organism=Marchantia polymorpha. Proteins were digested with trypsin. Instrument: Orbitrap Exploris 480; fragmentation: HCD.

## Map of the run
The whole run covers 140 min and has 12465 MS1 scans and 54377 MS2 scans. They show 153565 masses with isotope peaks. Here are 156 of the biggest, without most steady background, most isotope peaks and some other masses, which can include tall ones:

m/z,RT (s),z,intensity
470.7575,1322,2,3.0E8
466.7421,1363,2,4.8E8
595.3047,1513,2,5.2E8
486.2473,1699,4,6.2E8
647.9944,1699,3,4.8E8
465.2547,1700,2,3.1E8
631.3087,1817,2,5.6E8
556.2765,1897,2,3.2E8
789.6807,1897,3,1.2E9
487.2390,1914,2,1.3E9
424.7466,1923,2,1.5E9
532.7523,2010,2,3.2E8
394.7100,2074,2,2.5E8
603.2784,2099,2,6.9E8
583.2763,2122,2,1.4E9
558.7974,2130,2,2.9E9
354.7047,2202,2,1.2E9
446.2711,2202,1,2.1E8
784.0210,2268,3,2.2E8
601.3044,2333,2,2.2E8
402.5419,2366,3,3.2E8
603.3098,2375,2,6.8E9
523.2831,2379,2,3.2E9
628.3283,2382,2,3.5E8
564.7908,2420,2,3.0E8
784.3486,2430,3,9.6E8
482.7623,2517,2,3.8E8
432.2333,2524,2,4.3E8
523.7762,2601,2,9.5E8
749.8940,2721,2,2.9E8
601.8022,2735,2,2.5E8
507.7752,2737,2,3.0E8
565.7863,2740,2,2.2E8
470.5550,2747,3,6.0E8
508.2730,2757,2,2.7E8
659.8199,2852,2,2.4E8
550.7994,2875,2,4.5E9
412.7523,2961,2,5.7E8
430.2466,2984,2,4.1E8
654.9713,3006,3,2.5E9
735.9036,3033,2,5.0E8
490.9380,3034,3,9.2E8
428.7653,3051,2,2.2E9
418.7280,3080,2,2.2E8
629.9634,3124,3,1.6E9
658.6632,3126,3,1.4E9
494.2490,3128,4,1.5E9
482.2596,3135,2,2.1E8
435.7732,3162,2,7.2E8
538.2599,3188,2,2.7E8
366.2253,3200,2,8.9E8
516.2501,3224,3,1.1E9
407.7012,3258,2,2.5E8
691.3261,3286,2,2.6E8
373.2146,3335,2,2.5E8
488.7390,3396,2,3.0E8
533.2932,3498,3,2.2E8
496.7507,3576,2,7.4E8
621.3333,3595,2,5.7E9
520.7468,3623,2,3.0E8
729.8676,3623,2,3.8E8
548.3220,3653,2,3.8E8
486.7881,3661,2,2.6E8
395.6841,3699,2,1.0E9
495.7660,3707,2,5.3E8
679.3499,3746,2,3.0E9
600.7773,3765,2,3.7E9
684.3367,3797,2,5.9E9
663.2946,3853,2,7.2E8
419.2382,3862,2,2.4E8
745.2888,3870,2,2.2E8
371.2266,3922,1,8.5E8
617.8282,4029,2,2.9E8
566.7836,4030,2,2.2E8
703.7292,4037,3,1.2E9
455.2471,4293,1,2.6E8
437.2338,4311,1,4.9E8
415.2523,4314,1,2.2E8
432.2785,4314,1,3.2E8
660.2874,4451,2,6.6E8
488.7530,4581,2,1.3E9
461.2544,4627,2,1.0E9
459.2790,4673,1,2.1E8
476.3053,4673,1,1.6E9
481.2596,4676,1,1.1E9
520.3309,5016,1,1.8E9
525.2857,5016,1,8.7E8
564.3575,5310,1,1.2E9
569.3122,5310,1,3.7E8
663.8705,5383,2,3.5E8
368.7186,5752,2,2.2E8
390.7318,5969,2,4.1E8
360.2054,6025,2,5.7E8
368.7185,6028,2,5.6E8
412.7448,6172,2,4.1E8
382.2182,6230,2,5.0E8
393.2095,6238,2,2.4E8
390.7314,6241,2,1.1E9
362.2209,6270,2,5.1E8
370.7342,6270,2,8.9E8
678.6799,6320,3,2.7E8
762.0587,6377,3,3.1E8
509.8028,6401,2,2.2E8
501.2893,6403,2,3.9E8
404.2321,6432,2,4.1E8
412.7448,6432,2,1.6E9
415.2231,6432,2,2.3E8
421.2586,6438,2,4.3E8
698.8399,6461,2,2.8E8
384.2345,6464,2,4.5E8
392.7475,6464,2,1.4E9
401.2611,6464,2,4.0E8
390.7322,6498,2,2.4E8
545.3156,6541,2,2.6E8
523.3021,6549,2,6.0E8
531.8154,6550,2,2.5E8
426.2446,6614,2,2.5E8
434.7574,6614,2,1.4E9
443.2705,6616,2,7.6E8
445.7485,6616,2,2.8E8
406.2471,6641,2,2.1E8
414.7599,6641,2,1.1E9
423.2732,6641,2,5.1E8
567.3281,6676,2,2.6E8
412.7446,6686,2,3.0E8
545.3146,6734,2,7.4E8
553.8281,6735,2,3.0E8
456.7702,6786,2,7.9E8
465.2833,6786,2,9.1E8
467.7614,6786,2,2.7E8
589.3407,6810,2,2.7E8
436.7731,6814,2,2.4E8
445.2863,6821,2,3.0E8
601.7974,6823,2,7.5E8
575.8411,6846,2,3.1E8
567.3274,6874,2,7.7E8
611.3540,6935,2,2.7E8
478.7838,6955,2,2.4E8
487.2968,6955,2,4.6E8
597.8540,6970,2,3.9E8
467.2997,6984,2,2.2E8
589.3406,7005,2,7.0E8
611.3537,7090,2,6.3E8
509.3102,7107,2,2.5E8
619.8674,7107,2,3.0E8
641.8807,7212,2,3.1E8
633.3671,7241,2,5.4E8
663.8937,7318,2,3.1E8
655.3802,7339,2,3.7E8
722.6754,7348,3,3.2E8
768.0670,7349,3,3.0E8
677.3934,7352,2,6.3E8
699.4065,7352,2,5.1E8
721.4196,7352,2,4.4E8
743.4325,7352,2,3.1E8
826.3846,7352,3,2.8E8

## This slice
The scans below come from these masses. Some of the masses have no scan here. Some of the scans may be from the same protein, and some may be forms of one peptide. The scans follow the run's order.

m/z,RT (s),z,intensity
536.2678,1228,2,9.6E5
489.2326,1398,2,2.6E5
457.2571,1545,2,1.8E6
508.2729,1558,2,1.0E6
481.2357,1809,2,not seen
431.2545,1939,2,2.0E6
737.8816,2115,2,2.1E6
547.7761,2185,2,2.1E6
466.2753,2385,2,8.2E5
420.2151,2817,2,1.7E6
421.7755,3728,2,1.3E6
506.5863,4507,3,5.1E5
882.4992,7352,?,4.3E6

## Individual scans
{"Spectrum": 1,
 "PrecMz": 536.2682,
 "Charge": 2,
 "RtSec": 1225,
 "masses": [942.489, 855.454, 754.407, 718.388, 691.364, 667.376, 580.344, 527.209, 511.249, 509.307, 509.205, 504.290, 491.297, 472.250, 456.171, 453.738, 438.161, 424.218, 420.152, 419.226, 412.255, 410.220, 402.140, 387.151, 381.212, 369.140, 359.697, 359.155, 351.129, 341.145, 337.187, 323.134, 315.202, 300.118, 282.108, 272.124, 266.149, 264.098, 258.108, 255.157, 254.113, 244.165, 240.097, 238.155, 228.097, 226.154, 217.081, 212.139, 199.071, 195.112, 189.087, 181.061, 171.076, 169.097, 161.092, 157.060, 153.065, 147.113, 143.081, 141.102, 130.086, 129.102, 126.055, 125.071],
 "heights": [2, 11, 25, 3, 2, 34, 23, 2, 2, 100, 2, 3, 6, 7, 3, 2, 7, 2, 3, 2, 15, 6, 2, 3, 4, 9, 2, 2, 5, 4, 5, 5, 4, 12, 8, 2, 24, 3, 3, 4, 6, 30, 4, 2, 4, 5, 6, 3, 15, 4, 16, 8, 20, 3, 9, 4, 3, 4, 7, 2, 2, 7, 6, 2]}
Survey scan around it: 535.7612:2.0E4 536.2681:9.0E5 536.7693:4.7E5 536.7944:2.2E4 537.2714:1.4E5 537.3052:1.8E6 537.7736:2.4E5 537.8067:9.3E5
Best match: ESTSSAPPAPK, firm
From: Acetyltransferase component of pyruvate dehydrogenase complex (AXG93_3822s1260, A0A176WJT1)
Peak identities: 147.113: y1, 244.165: y2, 315.202: y3, 412.255: y4, 509.307: y5, 255.157: y5++, 580.344: y6, 667.376: y7, 754.407: y8, 855.454: y9, 942.489: y10, 217.081: b2, 129.102: y1-H2O, 130.086: y1-NH3, 226.154: y2-H2O, 419.226: y9-H2O++, 199.071: b2-H2O, 300.118: b3-H2O, 387.151: b4-H2O, 189.087: a2, 141.102: int. AP-CO, 169.097: int. AP, 195.112: int. PP, 266.149: int. APP, 337.187: int. APPA

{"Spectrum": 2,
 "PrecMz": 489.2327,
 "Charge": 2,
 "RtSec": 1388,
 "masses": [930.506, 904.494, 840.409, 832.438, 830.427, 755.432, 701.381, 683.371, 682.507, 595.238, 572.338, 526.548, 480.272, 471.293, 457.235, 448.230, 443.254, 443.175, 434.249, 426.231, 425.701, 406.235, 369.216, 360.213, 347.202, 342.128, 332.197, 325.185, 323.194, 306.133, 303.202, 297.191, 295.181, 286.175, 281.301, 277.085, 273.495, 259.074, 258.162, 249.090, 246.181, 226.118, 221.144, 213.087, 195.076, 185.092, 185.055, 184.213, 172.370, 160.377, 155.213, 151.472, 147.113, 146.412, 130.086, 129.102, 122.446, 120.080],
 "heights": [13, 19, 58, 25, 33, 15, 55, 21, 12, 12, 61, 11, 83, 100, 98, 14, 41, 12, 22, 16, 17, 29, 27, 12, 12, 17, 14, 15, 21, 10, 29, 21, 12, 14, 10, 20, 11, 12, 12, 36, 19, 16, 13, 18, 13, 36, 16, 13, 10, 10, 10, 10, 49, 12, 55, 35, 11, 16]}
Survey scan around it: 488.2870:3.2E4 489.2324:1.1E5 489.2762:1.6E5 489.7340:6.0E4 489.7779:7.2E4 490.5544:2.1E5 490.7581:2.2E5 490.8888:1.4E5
Best match: M(ox)EETPAGVK, firm
From: DRBM domain-containing protein (AXG93_3756s1210, A0A176VI63)
Peak identities: 147.113: y1, 246.181: y2, 303.202: y3, 471.293: y5, 572.338: y6, 701.381: y7, 830.427: y8, 277.085: b2, 129.102: y1-H2O, 130.086: y1-NH3, 286.175: y3-NH3, 683.371: y7-H2O, 213.087: b2-CH4SO, 259.074: b2-H2O, 342.128: b3-CH4SO, 443.175: b4-CH4SO, 249.090: a2, 457.235: p-CH4SO++, 226.118: int. PAG, 325.185: int. PAGV

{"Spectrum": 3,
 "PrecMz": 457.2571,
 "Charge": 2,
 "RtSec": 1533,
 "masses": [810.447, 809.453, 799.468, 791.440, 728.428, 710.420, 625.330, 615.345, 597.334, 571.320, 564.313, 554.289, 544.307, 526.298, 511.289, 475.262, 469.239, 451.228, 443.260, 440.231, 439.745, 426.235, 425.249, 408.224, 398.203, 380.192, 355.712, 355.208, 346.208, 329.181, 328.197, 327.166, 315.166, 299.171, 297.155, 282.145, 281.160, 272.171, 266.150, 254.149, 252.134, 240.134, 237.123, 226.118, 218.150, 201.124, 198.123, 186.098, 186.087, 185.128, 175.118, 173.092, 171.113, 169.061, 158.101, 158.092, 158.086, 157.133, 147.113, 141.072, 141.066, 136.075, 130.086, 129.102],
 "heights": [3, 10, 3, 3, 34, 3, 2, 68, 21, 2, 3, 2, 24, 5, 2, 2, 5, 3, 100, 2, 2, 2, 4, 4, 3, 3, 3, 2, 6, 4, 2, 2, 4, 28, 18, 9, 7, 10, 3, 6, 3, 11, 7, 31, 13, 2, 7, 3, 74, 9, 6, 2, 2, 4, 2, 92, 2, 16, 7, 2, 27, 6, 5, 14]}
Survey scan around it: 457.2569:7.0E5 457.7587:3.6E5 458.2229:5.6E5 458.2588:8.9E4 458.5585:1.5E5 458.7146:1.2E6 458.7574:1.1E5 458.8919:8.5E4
Best match: NAIATPQAK, firm
From: Uncharacterized protein (AXG93_891s1010, A0A176VLT1)
Peak identities: 147.113: y1, 218.150: y2, 346.208: y3, 443.260: y4, 544.307: y5, 615.345: y6, 728.428: y7, 799.468: y8, 186.087: b2, 299.171: b3, 129.102: y1-H2O, 130.086: y1-NH3, 201.124: y2-NH3, 328.197: y3-H2O, 329.181: y3-NH3, 425.249: y4-H2O, 426.235: y4-NH3, 526.298: y5-H2O, 597.334: y6-H2O, 710.420: y7-H2O, 355.712: y7-H2O++, 169.061: b2-NH3, 281.160: b3-H2O, 282.145: b3-NH3, 158.092: a2, 157.133: int. AI-CO, 173.092: int. AT, 185.128: int. AI, 198.123: int. PQ-CO, 226.118: int. PQ, 297.155: int. PQA, 327.166: int. TPQ, 398.203: int. ATPQ

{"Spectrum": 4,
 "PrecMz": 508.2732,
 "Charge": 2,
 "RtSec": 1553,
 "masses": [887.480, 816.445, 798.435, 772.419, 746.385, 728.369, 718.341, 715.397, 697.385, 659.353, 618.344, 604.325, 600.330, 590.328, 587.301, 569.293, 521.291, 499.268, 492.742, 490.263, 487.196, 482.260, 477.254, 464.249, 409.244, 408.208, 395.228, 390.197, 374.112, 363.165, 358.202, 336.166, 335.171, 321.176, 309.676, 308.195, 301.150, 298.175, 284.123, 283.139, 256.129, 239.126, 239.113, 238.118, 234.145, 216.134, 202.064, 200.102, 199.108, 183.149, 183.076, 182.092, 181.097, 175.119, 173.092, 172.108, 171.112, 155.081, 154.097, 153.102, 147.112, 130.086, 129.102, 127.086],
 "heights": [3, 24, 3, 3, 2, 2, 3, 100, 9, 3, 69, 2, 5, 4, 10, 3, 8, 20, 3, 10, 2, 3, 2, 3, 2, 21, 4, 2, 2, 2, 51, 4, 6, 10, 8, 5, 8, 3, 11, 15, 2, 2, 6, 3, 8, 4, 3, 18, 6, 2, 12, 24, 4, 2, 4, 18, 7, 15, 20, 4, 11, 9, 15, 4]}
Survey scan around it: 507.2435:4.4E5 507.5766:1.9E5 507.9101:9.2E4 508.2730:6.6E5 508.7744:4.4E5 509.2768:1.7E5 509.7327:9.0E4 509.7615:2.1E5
Best match: QATPPLSSSK, firm
From: Uncharacterized protein (AXG93_891s1010, A0A176VLT1)
Peak identities: 147.112: y1, 234.145: y2, 321.176: y3, 408.208: y4, 521.291: y5, 618.344: y6, 309.676: y6++, 715.397: y7, 358.202: y7++, 816.445: y8, 887.480: y9, 200.102: b2, 301.150: b3, 129.102: y1-H2O, 130.086: y1-NH3, 216.134: y2-H2O, 390.197: y4-H2O, 600.330: y6-H2O, 697.385: y7-H2O, 798.435: y8-H2O, 182.092: b2-H2O, 183.076: b2-NH3, 283.139: b3-H2O, 284.123: b3-NH3, 590.328: b6-H2O, 172.108: a2, 499.268: p-H2O++, 155.081: int. AT-H2O, 171.112: int. TP-CO, 173.092: int. AT, 181.097: int. TP-H2O, 199.108: int. TP, 298.175: int. PLS, 308.195: int. PPL, 395.228: int. PPLS, 409.244: int. TPPL, 482.260: int. PPLSS, 569.293: int. PPLSSS

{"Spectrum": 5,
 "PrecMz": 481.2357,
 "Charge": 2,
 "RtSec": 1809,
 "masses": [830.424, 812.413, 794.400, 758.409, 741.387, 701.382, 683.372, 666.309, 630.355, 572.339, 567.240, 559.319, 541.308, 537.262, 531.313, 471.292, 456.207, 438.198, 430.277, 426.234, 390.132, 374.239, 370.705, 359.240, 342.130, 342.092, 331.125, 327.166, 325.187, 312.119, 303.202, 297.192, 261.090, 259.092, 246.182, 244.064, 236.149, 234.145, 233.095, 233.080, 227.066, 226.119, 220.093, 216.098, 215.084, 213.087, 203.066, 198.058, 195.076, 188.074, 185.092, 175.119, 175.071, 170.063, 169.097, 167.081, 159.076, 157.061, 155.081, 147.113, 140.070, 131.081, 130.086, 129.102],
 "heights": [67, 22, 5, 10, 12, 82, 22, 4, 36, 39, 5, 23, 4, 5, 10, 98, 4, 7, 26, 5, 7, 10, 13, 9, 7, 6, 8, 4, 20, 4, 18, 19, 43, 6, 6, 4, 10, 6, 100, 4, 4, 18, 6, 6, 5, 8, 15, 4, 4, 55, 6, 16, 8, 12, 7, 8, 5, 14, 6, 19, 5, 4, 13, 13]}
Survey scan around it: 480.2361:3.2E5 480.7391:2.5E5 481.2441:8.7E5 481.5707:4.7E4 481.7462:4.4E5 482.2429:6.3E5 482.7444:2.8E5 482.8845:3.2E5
Relative to scan 2, the neutral mass is about 15.99 Da lighter. The peaks in common include scan 2's y1, y2, y3, y5, y6, y7 and y8. Shifted by that mass: that scan's b2 to 261.090.
Best match: MEETPAGVK, firm
From: DRBM domain-containing protein (AXG93_3756s1210, A0A176VI63)
Peak identities: 147.113: y1, 246.182: y2, 303.202: y3, 374.239: y4, 471.292: y5, 236.149: y5++, 572.339: y6, 701.382: y7, 830.424: y8, 261.090: b2, 390.132: b3, 129.102: y1-H2O, 130.086: y1-NH3, 683.372: y7-H2O, 812.413: y8-H2O, 233.095: a2, 169.097: int. PA, 226.119: int. PAG, 259.092: int. EE, 325.187: int. PAGV, 327.166: int. TPAG

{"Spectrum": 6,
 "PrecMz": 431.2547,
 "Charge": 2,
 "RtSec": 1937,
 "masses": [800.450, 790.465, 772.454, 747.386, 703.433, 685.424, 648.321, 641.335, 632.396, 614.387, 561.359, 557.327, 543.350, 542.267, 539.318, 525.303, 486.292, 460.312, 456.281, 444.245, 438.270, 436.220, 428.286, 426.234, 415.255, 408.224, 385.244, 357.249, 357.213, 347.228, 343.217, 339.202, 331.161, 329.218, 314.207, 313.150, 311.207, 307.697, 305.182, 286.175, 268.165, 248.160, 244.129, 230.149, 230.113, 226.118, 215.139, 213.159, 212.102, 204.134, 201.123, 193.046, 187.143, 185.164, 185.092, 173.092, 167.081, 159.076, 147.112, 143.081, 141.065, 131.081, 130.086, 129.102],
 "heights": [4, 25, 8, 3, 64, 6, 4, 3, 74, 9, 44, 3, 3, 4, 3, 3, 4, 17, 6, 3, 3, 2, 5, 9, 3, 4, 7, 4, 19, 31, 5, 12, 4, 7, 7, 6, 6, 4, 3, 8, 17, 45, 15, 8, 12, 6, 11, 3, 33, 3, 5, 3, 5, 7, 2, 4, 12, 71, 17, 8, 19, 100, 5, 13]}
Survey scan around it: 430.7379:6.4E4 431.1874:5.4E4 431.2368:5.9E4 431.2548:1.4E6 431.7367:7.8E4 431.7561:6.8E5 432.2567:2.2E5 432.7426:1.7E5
Best match: ASAATLVTK, firm
From: DRBM domain-containing protein (AXG93_3756s1210, A0A176VI63)
Peak identities: 147.112: y1, 248.160: y2, 347.228: y3, 460.312: y4, 561.359: y5, 632.396: y6, 703.433: y7, 790.465: y8, 159.076: b2, 230.113: b3, 129.102: y1-H2O, 130.086: y1-NH3, 230.149: y2-H2O, 329.218: y3-H2O, 543.350: y5-H2O, 614.387: y6-H2O, 307.697: y6-H2O++, 685.424: y7-H2O, 343.217: y7-H2O++, 772.454: y8-H2O, 141.065: b2-H2O, 212.102: b3-H2O, 131.081: a2, 143.081: int. AA, 173.092: int. AT, 185.164: int. LV-CO, 187.143: int. TL-CO, 201.123: int. VT, 213.159: int. LV, 215.139: int. TL, 226.118: int. AAT-H2O, 244.129: int. AAT, 268.165: int. ATL-H2O, 286.175: int. ATL, 314.207: int. TLV, 331.161: int. SAAT, 357.213: int. AATL, 385.244: int. ATLV, 415.255: int. TLVT

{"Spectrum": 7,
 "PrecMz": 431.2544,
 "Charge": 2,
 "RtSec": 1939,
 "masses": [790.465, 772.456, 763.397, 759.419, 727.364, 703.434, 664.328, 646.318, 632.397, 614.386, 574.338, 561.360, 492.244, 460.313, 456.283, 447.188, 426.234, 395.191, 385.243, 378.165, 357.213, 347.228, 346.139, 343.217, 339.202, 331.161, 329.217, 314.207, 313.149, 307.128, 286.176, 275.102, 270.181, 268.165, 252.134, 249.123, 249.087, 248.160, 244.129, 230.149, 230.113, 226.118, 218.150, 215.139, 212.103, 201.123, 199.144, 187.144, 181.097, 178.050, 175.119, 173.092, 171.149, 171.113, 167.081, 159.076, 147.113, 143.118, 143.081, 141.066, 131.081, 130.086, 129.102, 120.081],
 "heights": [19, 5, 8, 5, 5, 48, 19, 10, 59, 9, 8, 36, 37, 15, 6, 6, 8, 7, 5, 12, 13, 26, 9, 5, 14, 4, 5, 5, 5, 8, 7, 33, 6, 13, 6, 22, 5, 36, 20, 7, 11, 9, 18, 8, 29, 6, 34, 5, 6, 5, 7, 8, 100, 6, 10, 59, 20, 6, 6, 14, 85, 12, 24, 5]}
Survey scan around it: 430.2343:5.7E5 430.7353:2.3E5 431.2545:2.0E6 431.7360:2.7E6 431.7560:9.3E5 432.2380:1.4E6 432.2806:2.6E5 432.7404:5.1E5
The same precursor as scan 6 and at about the same time. The peaks in common include scan 6's y1, y2, y3, y4, y5, y6, y7 and y8.
Best match: ASAATLVTK, firm
From: DRBM domain-containing protein (AXG93_3756s1210, A0A176VI63)
Peak identities: 147.113: y1, 248.160: y2, 347.228: y3, 460.313: y4, 561.360: y5, 632.397: y6, 703.434: y7, 790.465: y8, 159.076: b2, 230.113: b3, 129.102: y1-H2O, 130.086: y1-NH3, 230.149: y2-H2O, 329.217: y3-H2O, 614.386: y6-H2O, 343.217: y7-H2O++, 772.456: y8-H2O, 141.066: b2-H2O, 212.103: b3-H2O, 131.081: a2, 143.081: int. AA, 173.092: int. AT, 187.144: int. TL-CO, 201.123: int. VT, 215.139: int. TL, 226.118: int. AAT-H2O, 244.129: int. AAT, 268.165: int. ATL-H2O, 286.176: int. ATL, 314.207: int. TLV, 331.161: int. SAAT, 357.213: int. AATL, 385.243: int. ATLV

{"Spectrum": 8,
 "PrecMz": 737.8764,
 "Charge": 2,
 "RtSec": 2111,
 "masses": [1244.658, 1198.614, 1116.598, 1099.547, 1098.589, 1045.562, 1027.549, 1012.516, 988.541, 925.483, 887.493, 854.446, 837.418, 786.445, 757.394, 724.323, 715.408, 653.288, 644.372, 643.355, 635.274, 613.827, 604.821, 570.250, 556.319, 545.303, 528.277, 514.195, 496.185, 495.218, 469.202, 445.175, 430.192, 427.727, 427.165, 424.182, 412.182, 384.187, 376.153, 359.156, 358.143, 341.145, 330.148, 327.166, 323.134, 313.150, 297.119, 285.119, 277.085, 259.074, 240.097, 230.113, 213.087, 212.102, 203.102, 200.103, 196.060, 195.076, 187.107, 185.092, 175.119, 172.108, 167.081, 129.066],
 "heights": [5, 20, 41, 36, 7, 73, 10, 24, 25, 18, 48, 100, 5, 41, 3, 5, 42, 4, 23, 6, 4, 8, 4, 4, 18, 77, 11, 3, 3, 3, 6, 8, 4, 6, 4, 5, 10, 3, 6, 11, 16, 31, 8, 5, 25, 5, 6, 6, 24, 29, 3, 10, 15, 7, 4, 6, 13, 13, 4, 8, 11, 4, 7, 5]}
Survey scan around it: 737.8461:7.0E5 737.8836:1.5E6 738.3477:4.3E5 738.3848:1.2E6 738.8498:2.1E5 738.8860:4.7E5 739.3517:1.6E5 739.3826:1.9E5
Best match: ETQAGTTAAVPATTR, firm
From: Acetyltransferase component of pyruvate dehydrogenase complex (AXG93_3822s1260, A0A176WJT1)
Peak identities: 175.119: y1, 545.303: y5, 644.372: y6, 715.408: y7, 786.445: y8, 887.493: y9, 988.541: y10, 1045.562: y11, 1116.598: y12, 1244.658: y13, 359.156: b3, 430.192: b4, 528.277: y5-NH3, 1027.549: y11-H2O, 1098.589: y12-H2O, 613.827: y13-H2O++, 213.087: b2-H2O, 341.145: b3-H2O, 412.182: b4-H2O, 469.202: b5-H2O, 570.250: b6-H2O, 203.102: a2, 129.066: int. AG, 172.108: int. QA-CO, 200.103: int. QA, 212.102: int. TQ-H2O, 230.113: int. TQ

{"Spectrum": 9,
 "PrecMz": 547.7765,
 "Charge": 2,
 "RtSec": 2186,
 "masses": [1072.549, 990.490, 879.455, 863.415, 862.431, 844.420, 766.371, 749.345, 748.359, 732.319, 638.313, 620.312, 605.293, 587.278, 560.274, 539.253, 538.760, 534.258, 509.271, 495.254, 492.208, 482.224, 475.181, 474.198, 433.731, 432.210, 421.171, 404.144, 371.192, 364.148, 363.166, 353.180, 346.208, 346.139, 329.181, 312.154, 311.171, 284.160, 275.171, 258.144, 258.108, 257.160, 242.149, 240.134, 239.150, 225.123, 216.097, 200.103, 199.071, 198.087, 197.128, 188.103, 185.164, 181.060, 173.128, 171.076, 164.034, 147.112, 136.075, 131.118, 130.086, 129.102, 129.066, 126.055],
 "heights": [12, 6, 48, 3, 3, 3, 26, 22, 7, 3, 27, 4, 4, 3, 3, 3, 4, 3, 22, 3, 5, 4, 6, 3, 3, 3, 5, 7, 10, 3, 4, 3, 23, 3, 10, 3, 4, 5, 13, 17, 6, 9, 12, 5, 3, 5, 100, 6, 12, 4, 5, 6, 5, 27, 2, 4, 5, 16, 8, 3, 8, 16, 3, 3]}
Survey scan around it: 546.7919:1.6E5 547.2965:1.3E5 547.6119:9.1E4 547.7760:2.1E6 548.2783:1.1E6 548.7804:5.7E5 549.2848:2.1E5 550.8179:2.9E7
Best match: SQLQEYAQK, firm
From: DRBM domain-containing protein (AXG93_3756s1210, A0A176VI63)
Peak identities: 147.112: y1, 275.171: y2, 346.208: y3, 509.271: y4, 638.313: y5, 766.371: y6, 879.455: y7, 216.097: b2, 329.181: b3, 749.345: b6, 129.102: y1-H2O, 130.086: y1-NH3, 257.160: y2-H2O, 258.144: y2-NH3, 748.359: y6-H2O, 862.431: y7-NH3, 990.490: y8-NH3, 495.254: y8-H2O++, 198.087: b2-H2O, 199.071: b2-NH3, 311.171: b3-H2O, 312.154: b3-NH3, 732.319: b6-NH3, 188.103: a2, 200.103: int. AQ, 242.149: int. QL, 258.108: int. QE, 346.139: int. EYA-H2O, 353.180: int. LQE-H2O, 363.166: int. YAQ, 364.148: int. EYA, 371.192: int. LQE, 421.171: int. QEY, 492.208: int. QEYA, 534.258: int. LQEY, 136.075: imm. Y

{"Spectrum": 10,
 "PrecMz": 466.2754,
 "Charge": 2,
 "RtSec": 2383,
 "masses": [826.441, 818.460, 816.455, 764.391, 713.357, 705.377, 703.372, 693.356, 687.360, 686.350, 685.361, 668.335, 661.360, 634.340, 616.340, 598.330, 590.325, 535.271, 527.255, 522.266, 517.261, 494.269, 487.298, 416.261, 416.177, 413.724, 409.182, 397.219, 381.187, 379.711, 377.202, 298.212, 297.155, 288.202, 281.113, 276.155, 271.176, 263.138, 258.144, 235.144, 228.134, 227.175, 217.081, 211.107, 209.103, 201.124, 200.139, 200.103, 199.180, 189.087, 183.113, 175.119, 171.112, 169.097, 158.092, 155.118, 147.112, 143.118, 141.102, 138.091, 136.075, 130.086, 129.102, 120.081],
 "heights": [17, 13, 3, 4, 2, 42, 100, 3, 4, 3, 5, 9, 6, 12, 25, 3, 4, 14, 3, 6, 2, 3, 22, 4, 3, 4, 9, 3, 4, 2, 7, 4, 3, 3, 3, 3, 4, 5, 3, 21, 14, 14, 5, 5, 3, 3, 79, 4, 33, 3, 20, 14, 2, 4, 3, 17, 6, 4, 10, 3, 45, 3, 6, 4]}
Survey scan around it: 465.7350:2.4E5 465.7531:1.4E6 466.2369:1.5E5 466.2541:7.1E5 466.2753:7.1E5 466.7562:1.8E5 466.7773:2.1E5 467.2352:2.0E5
Best match: ILAVGTTEK, firm
From: Acetyltransferase component of pyruvate dehydrogenase complex (AXG93_3822s1260, A0A176WJT1)
Peak identities: 147.112: y1, 276.155: y2, 377.202: y3, 535.271: y5, 634.340: y6, 705.377: y7, 818.460: y8, 227.175: b2, 298.212: b3, 129.102: y1-H2O, 130.086: y1-NH3, 258.144: y2-H2O, 517.261: y5-H2O, 687.360: y7-H2O, 199.180: a2, 228.134: int. AVG

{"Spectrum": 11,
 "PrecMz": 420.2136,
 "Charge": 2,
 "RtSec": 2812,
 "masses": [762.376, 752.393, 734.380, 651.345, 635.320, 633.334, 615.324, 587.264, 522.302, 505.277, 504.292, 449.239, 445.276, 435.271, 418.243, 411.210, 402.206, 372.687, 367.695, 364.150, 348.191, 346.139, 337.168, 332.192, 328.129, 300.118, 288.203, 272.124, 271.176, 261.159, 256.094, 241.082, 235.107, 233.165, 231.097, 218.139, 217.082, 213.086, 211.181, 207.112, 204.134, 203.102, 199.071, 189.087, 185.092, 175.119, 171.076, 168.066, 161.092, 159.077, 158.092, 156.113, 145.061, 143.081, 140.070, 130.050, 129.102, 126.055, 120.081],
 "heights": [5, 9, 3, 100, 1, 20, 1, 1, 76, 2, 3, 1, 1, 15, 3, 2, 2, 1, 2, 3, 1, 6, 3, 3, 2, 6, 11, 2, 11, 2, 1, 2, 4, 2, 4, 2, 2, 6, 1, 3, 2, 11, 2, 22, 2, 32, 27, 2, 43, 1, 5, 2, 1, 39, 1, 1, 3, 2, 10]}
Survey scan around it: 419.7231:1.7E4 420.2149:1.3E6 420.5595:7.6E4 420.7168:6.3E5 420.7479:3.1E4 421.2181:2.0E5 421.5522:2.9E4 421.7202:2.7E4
Best match: STESFLR, firm
From: Uncharacterized protein (AXG93_891s1010, A0A176VLT1)
Peak identities: 175.119: y1, 288.203: y2, 435.271: y3, 522.302: y4, 651.345: y5, 752.393: y6, 189.087: b2, 158.092: y1-NH3, 271.176: y2-NH3, 418.243: y3-NH3, 504.292: y4-H2O, 505.277: y4-NH3, 633.334: y5-H2O, 734.380: y6-H2O, 367.695: y6-H2O++, 171.076: b2-H2O, 300.118: b3-H2O, 161.092: a2, 411.210: p-H2O++, 199.071: int. ES-H2O, 203.102: int. TE-CO, 207.112: int. SF-CO, 213.086: int. TE-H2O, 217.082: int. ES, 231.097: int. TE, 233.165: int. FL-CO, 235.107: int. SF, 261.159: int. FL, 346.139: int. ESF-H2O, 348.191: int. SFL, 364.150: int. ESF, 120.081: imm. F

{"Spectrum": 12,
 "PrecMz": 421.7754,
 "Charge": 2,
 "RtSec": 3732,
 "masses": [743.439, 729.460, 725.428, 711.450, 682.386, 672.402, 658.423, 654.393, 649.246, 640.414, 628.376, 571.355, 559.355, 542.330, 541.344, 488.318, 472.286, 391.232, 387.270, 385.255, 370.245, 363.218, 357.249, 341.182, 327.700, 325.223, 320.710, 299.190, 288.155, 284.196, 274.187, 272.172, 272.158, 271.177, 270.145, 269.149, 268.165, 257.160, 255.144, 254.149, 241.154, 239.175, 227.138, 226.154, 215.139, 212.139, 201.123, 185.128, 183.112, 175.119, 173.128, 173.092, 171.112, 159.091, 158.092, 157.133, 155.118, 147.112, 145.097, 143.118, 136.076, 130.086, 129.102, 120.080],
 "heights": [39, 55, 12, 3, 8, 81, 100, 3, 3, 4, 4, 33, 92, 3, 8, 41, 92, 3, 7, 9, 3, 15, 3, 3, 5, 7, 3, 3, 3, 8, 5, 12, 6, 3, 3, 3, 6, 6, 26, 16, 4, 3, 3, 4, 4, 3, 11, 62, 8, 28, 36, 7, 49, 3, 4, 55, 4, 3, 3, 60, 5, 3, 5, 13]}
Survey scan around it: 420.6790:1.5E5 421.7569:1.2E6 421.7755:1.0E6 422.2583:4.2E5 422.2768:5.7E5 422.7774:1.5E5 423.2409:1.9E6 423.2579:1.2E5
Best match: LAVATLVR, firm
From: Uncharacterized protein (AXG93_891s1010, A0A176VLT1)
Peak identities: 175.119: y1, 274.187: y2, 387.270: y3, 488.318: y4, 559.355: y5, 658.423: y6, 729.460: y7, 185.128: b2, 284.196: b3, 158.092: y1-NH3, 257.160: y2-NH3, 370.245: y3-NH3, 541.344: y5-H2O, 542.330: y5-NH3, 271.177: y5-H2O++, 640.414: y6-H2O, 320.710: y6-H2O++, 711.450: y7-H2O, 157.133: a2, 143.118: int. AV-CO, 145.097: int. AT-CO, 171.112: int. AV, 173.092: int. AT, 215.139: int. TL, 254.149: int. VAT-H2O, 272.158: int. VAT

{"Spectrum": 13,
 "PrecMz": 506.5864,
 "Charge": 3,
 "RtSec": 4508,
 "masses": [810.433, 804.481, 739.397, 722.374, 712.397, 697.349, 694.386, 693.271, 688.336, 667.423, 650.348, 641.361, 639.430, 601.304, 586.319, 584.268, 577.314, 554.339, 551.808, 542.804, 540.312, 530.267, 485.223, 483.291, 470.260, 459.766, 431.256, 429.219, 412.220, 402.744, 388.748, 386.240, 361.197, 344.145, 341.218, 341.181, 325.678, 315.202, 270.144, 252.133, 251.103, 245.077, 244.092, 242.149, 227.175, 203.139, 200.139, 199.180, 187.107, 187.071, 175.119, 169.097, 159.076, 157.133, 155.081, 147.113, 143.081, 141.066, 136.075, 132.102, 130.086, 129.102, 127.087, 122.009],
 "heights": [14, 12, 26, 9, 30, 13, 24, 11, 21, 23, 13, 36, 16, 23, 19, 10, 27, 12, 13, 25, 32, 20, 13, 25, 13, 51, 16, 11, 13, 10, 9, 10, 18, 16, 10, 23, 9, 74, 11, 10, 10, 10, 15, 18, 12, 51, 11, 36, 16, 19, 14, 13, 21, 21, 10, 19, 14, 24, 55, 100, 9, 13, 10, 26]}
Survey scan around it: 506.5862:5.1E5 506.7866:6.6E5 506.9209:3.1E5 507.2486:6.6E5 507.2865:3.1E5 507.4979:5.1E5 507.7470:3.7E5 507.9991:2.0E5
Best match: ADVEDYLATGPAPAK, firm
From: Acetyltransferase component of pyruvate dehydrogenase complex (AXG93_3822s1260, A0A176WJT1)
Peak identities: 147.113: y1, 315.202: y3, 386.240: y4, 483.291: y5, 242.149: y5++, 540.312: y6, 641.361: y7, 712.397: y8, 187.071: b2, 693.271: b6, 129.102: y1-H2O, 130.086: y1-NH3, 200.139: y2-H2O, 694.386: y8-H2O, 159.076: a2, 344.145: int. DVE, 136.075: imm. Y

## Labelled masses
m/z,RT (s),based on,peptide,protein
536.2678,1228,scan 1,ESTSSAPPAPK,Acetyltransferase component of pyruvate dehydrogenase complex (A0A176WJT1)
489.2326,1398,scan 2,M(ox)EETPAGVK,DRBM domain-containing protein (A0A176VI63)
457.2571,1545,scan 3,NAIATPQAK,Uncharacterized protein (A0A176VLT1)
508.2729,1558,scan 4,QATPPLSSSK,Uncharacterized protein (A0A176VLT1)
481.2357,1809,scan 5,MEETPAGVK,DRBM domain-containing protein (A0A176VI63)
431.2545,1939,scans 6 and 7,ASAATLVTK,DRBM domain-containing protein (A0A176VI63)
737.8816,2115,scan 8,ETQAGTTAAVPATTR,Acetyltransferase component of pyruvate dehydrogenase complex (A0A176WJT1)
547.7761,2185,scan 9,SQLQEYAQK,DRBM domain-containing protein (A0A176VI63)
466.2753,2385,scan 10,ILAVGTTEK,Acetyltransferase component of pyruvate dehydrogenase complex (A0A176WJT1)
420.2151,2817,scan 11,STESFLR,Uncharacterized protein (A0A176VLT1)
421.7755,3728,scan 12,LAVATLVR,Uncharacterized protein (A0A176VLT1)
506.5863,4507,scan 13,ADVEDYLATGPAPAK,Acetyltransferase component of pyruvate dehydrogenase complex (A0A176WJT1)
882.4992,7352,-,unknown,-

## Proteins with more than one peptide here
- Scans 1, 8, 10 and 13: 4 peptides of Acetyltransferase component of pyruvate dehydrogenase complex (AXG93_3822s1260, A0A176WJT1). These scans cover residues 418-428, 466-480, 482-496 and 677-685 of its 737 residues.
- Scans 2, 5, 6, 7 and 9: 3 peptides of DRBM domain-containing protein (AXG93_3756s1210, A0A176VI63). These scans cover residues 50-58, 256-264 and 325-333 of its 353 residues.
- Scans 3, 4, 11 and 12: 4 peptides of Uncharacterized protein (AXG93_891s1010, A0A176VLT1). These scans cover residues 211-227, 302-310 and 509-516 of its 587 residues.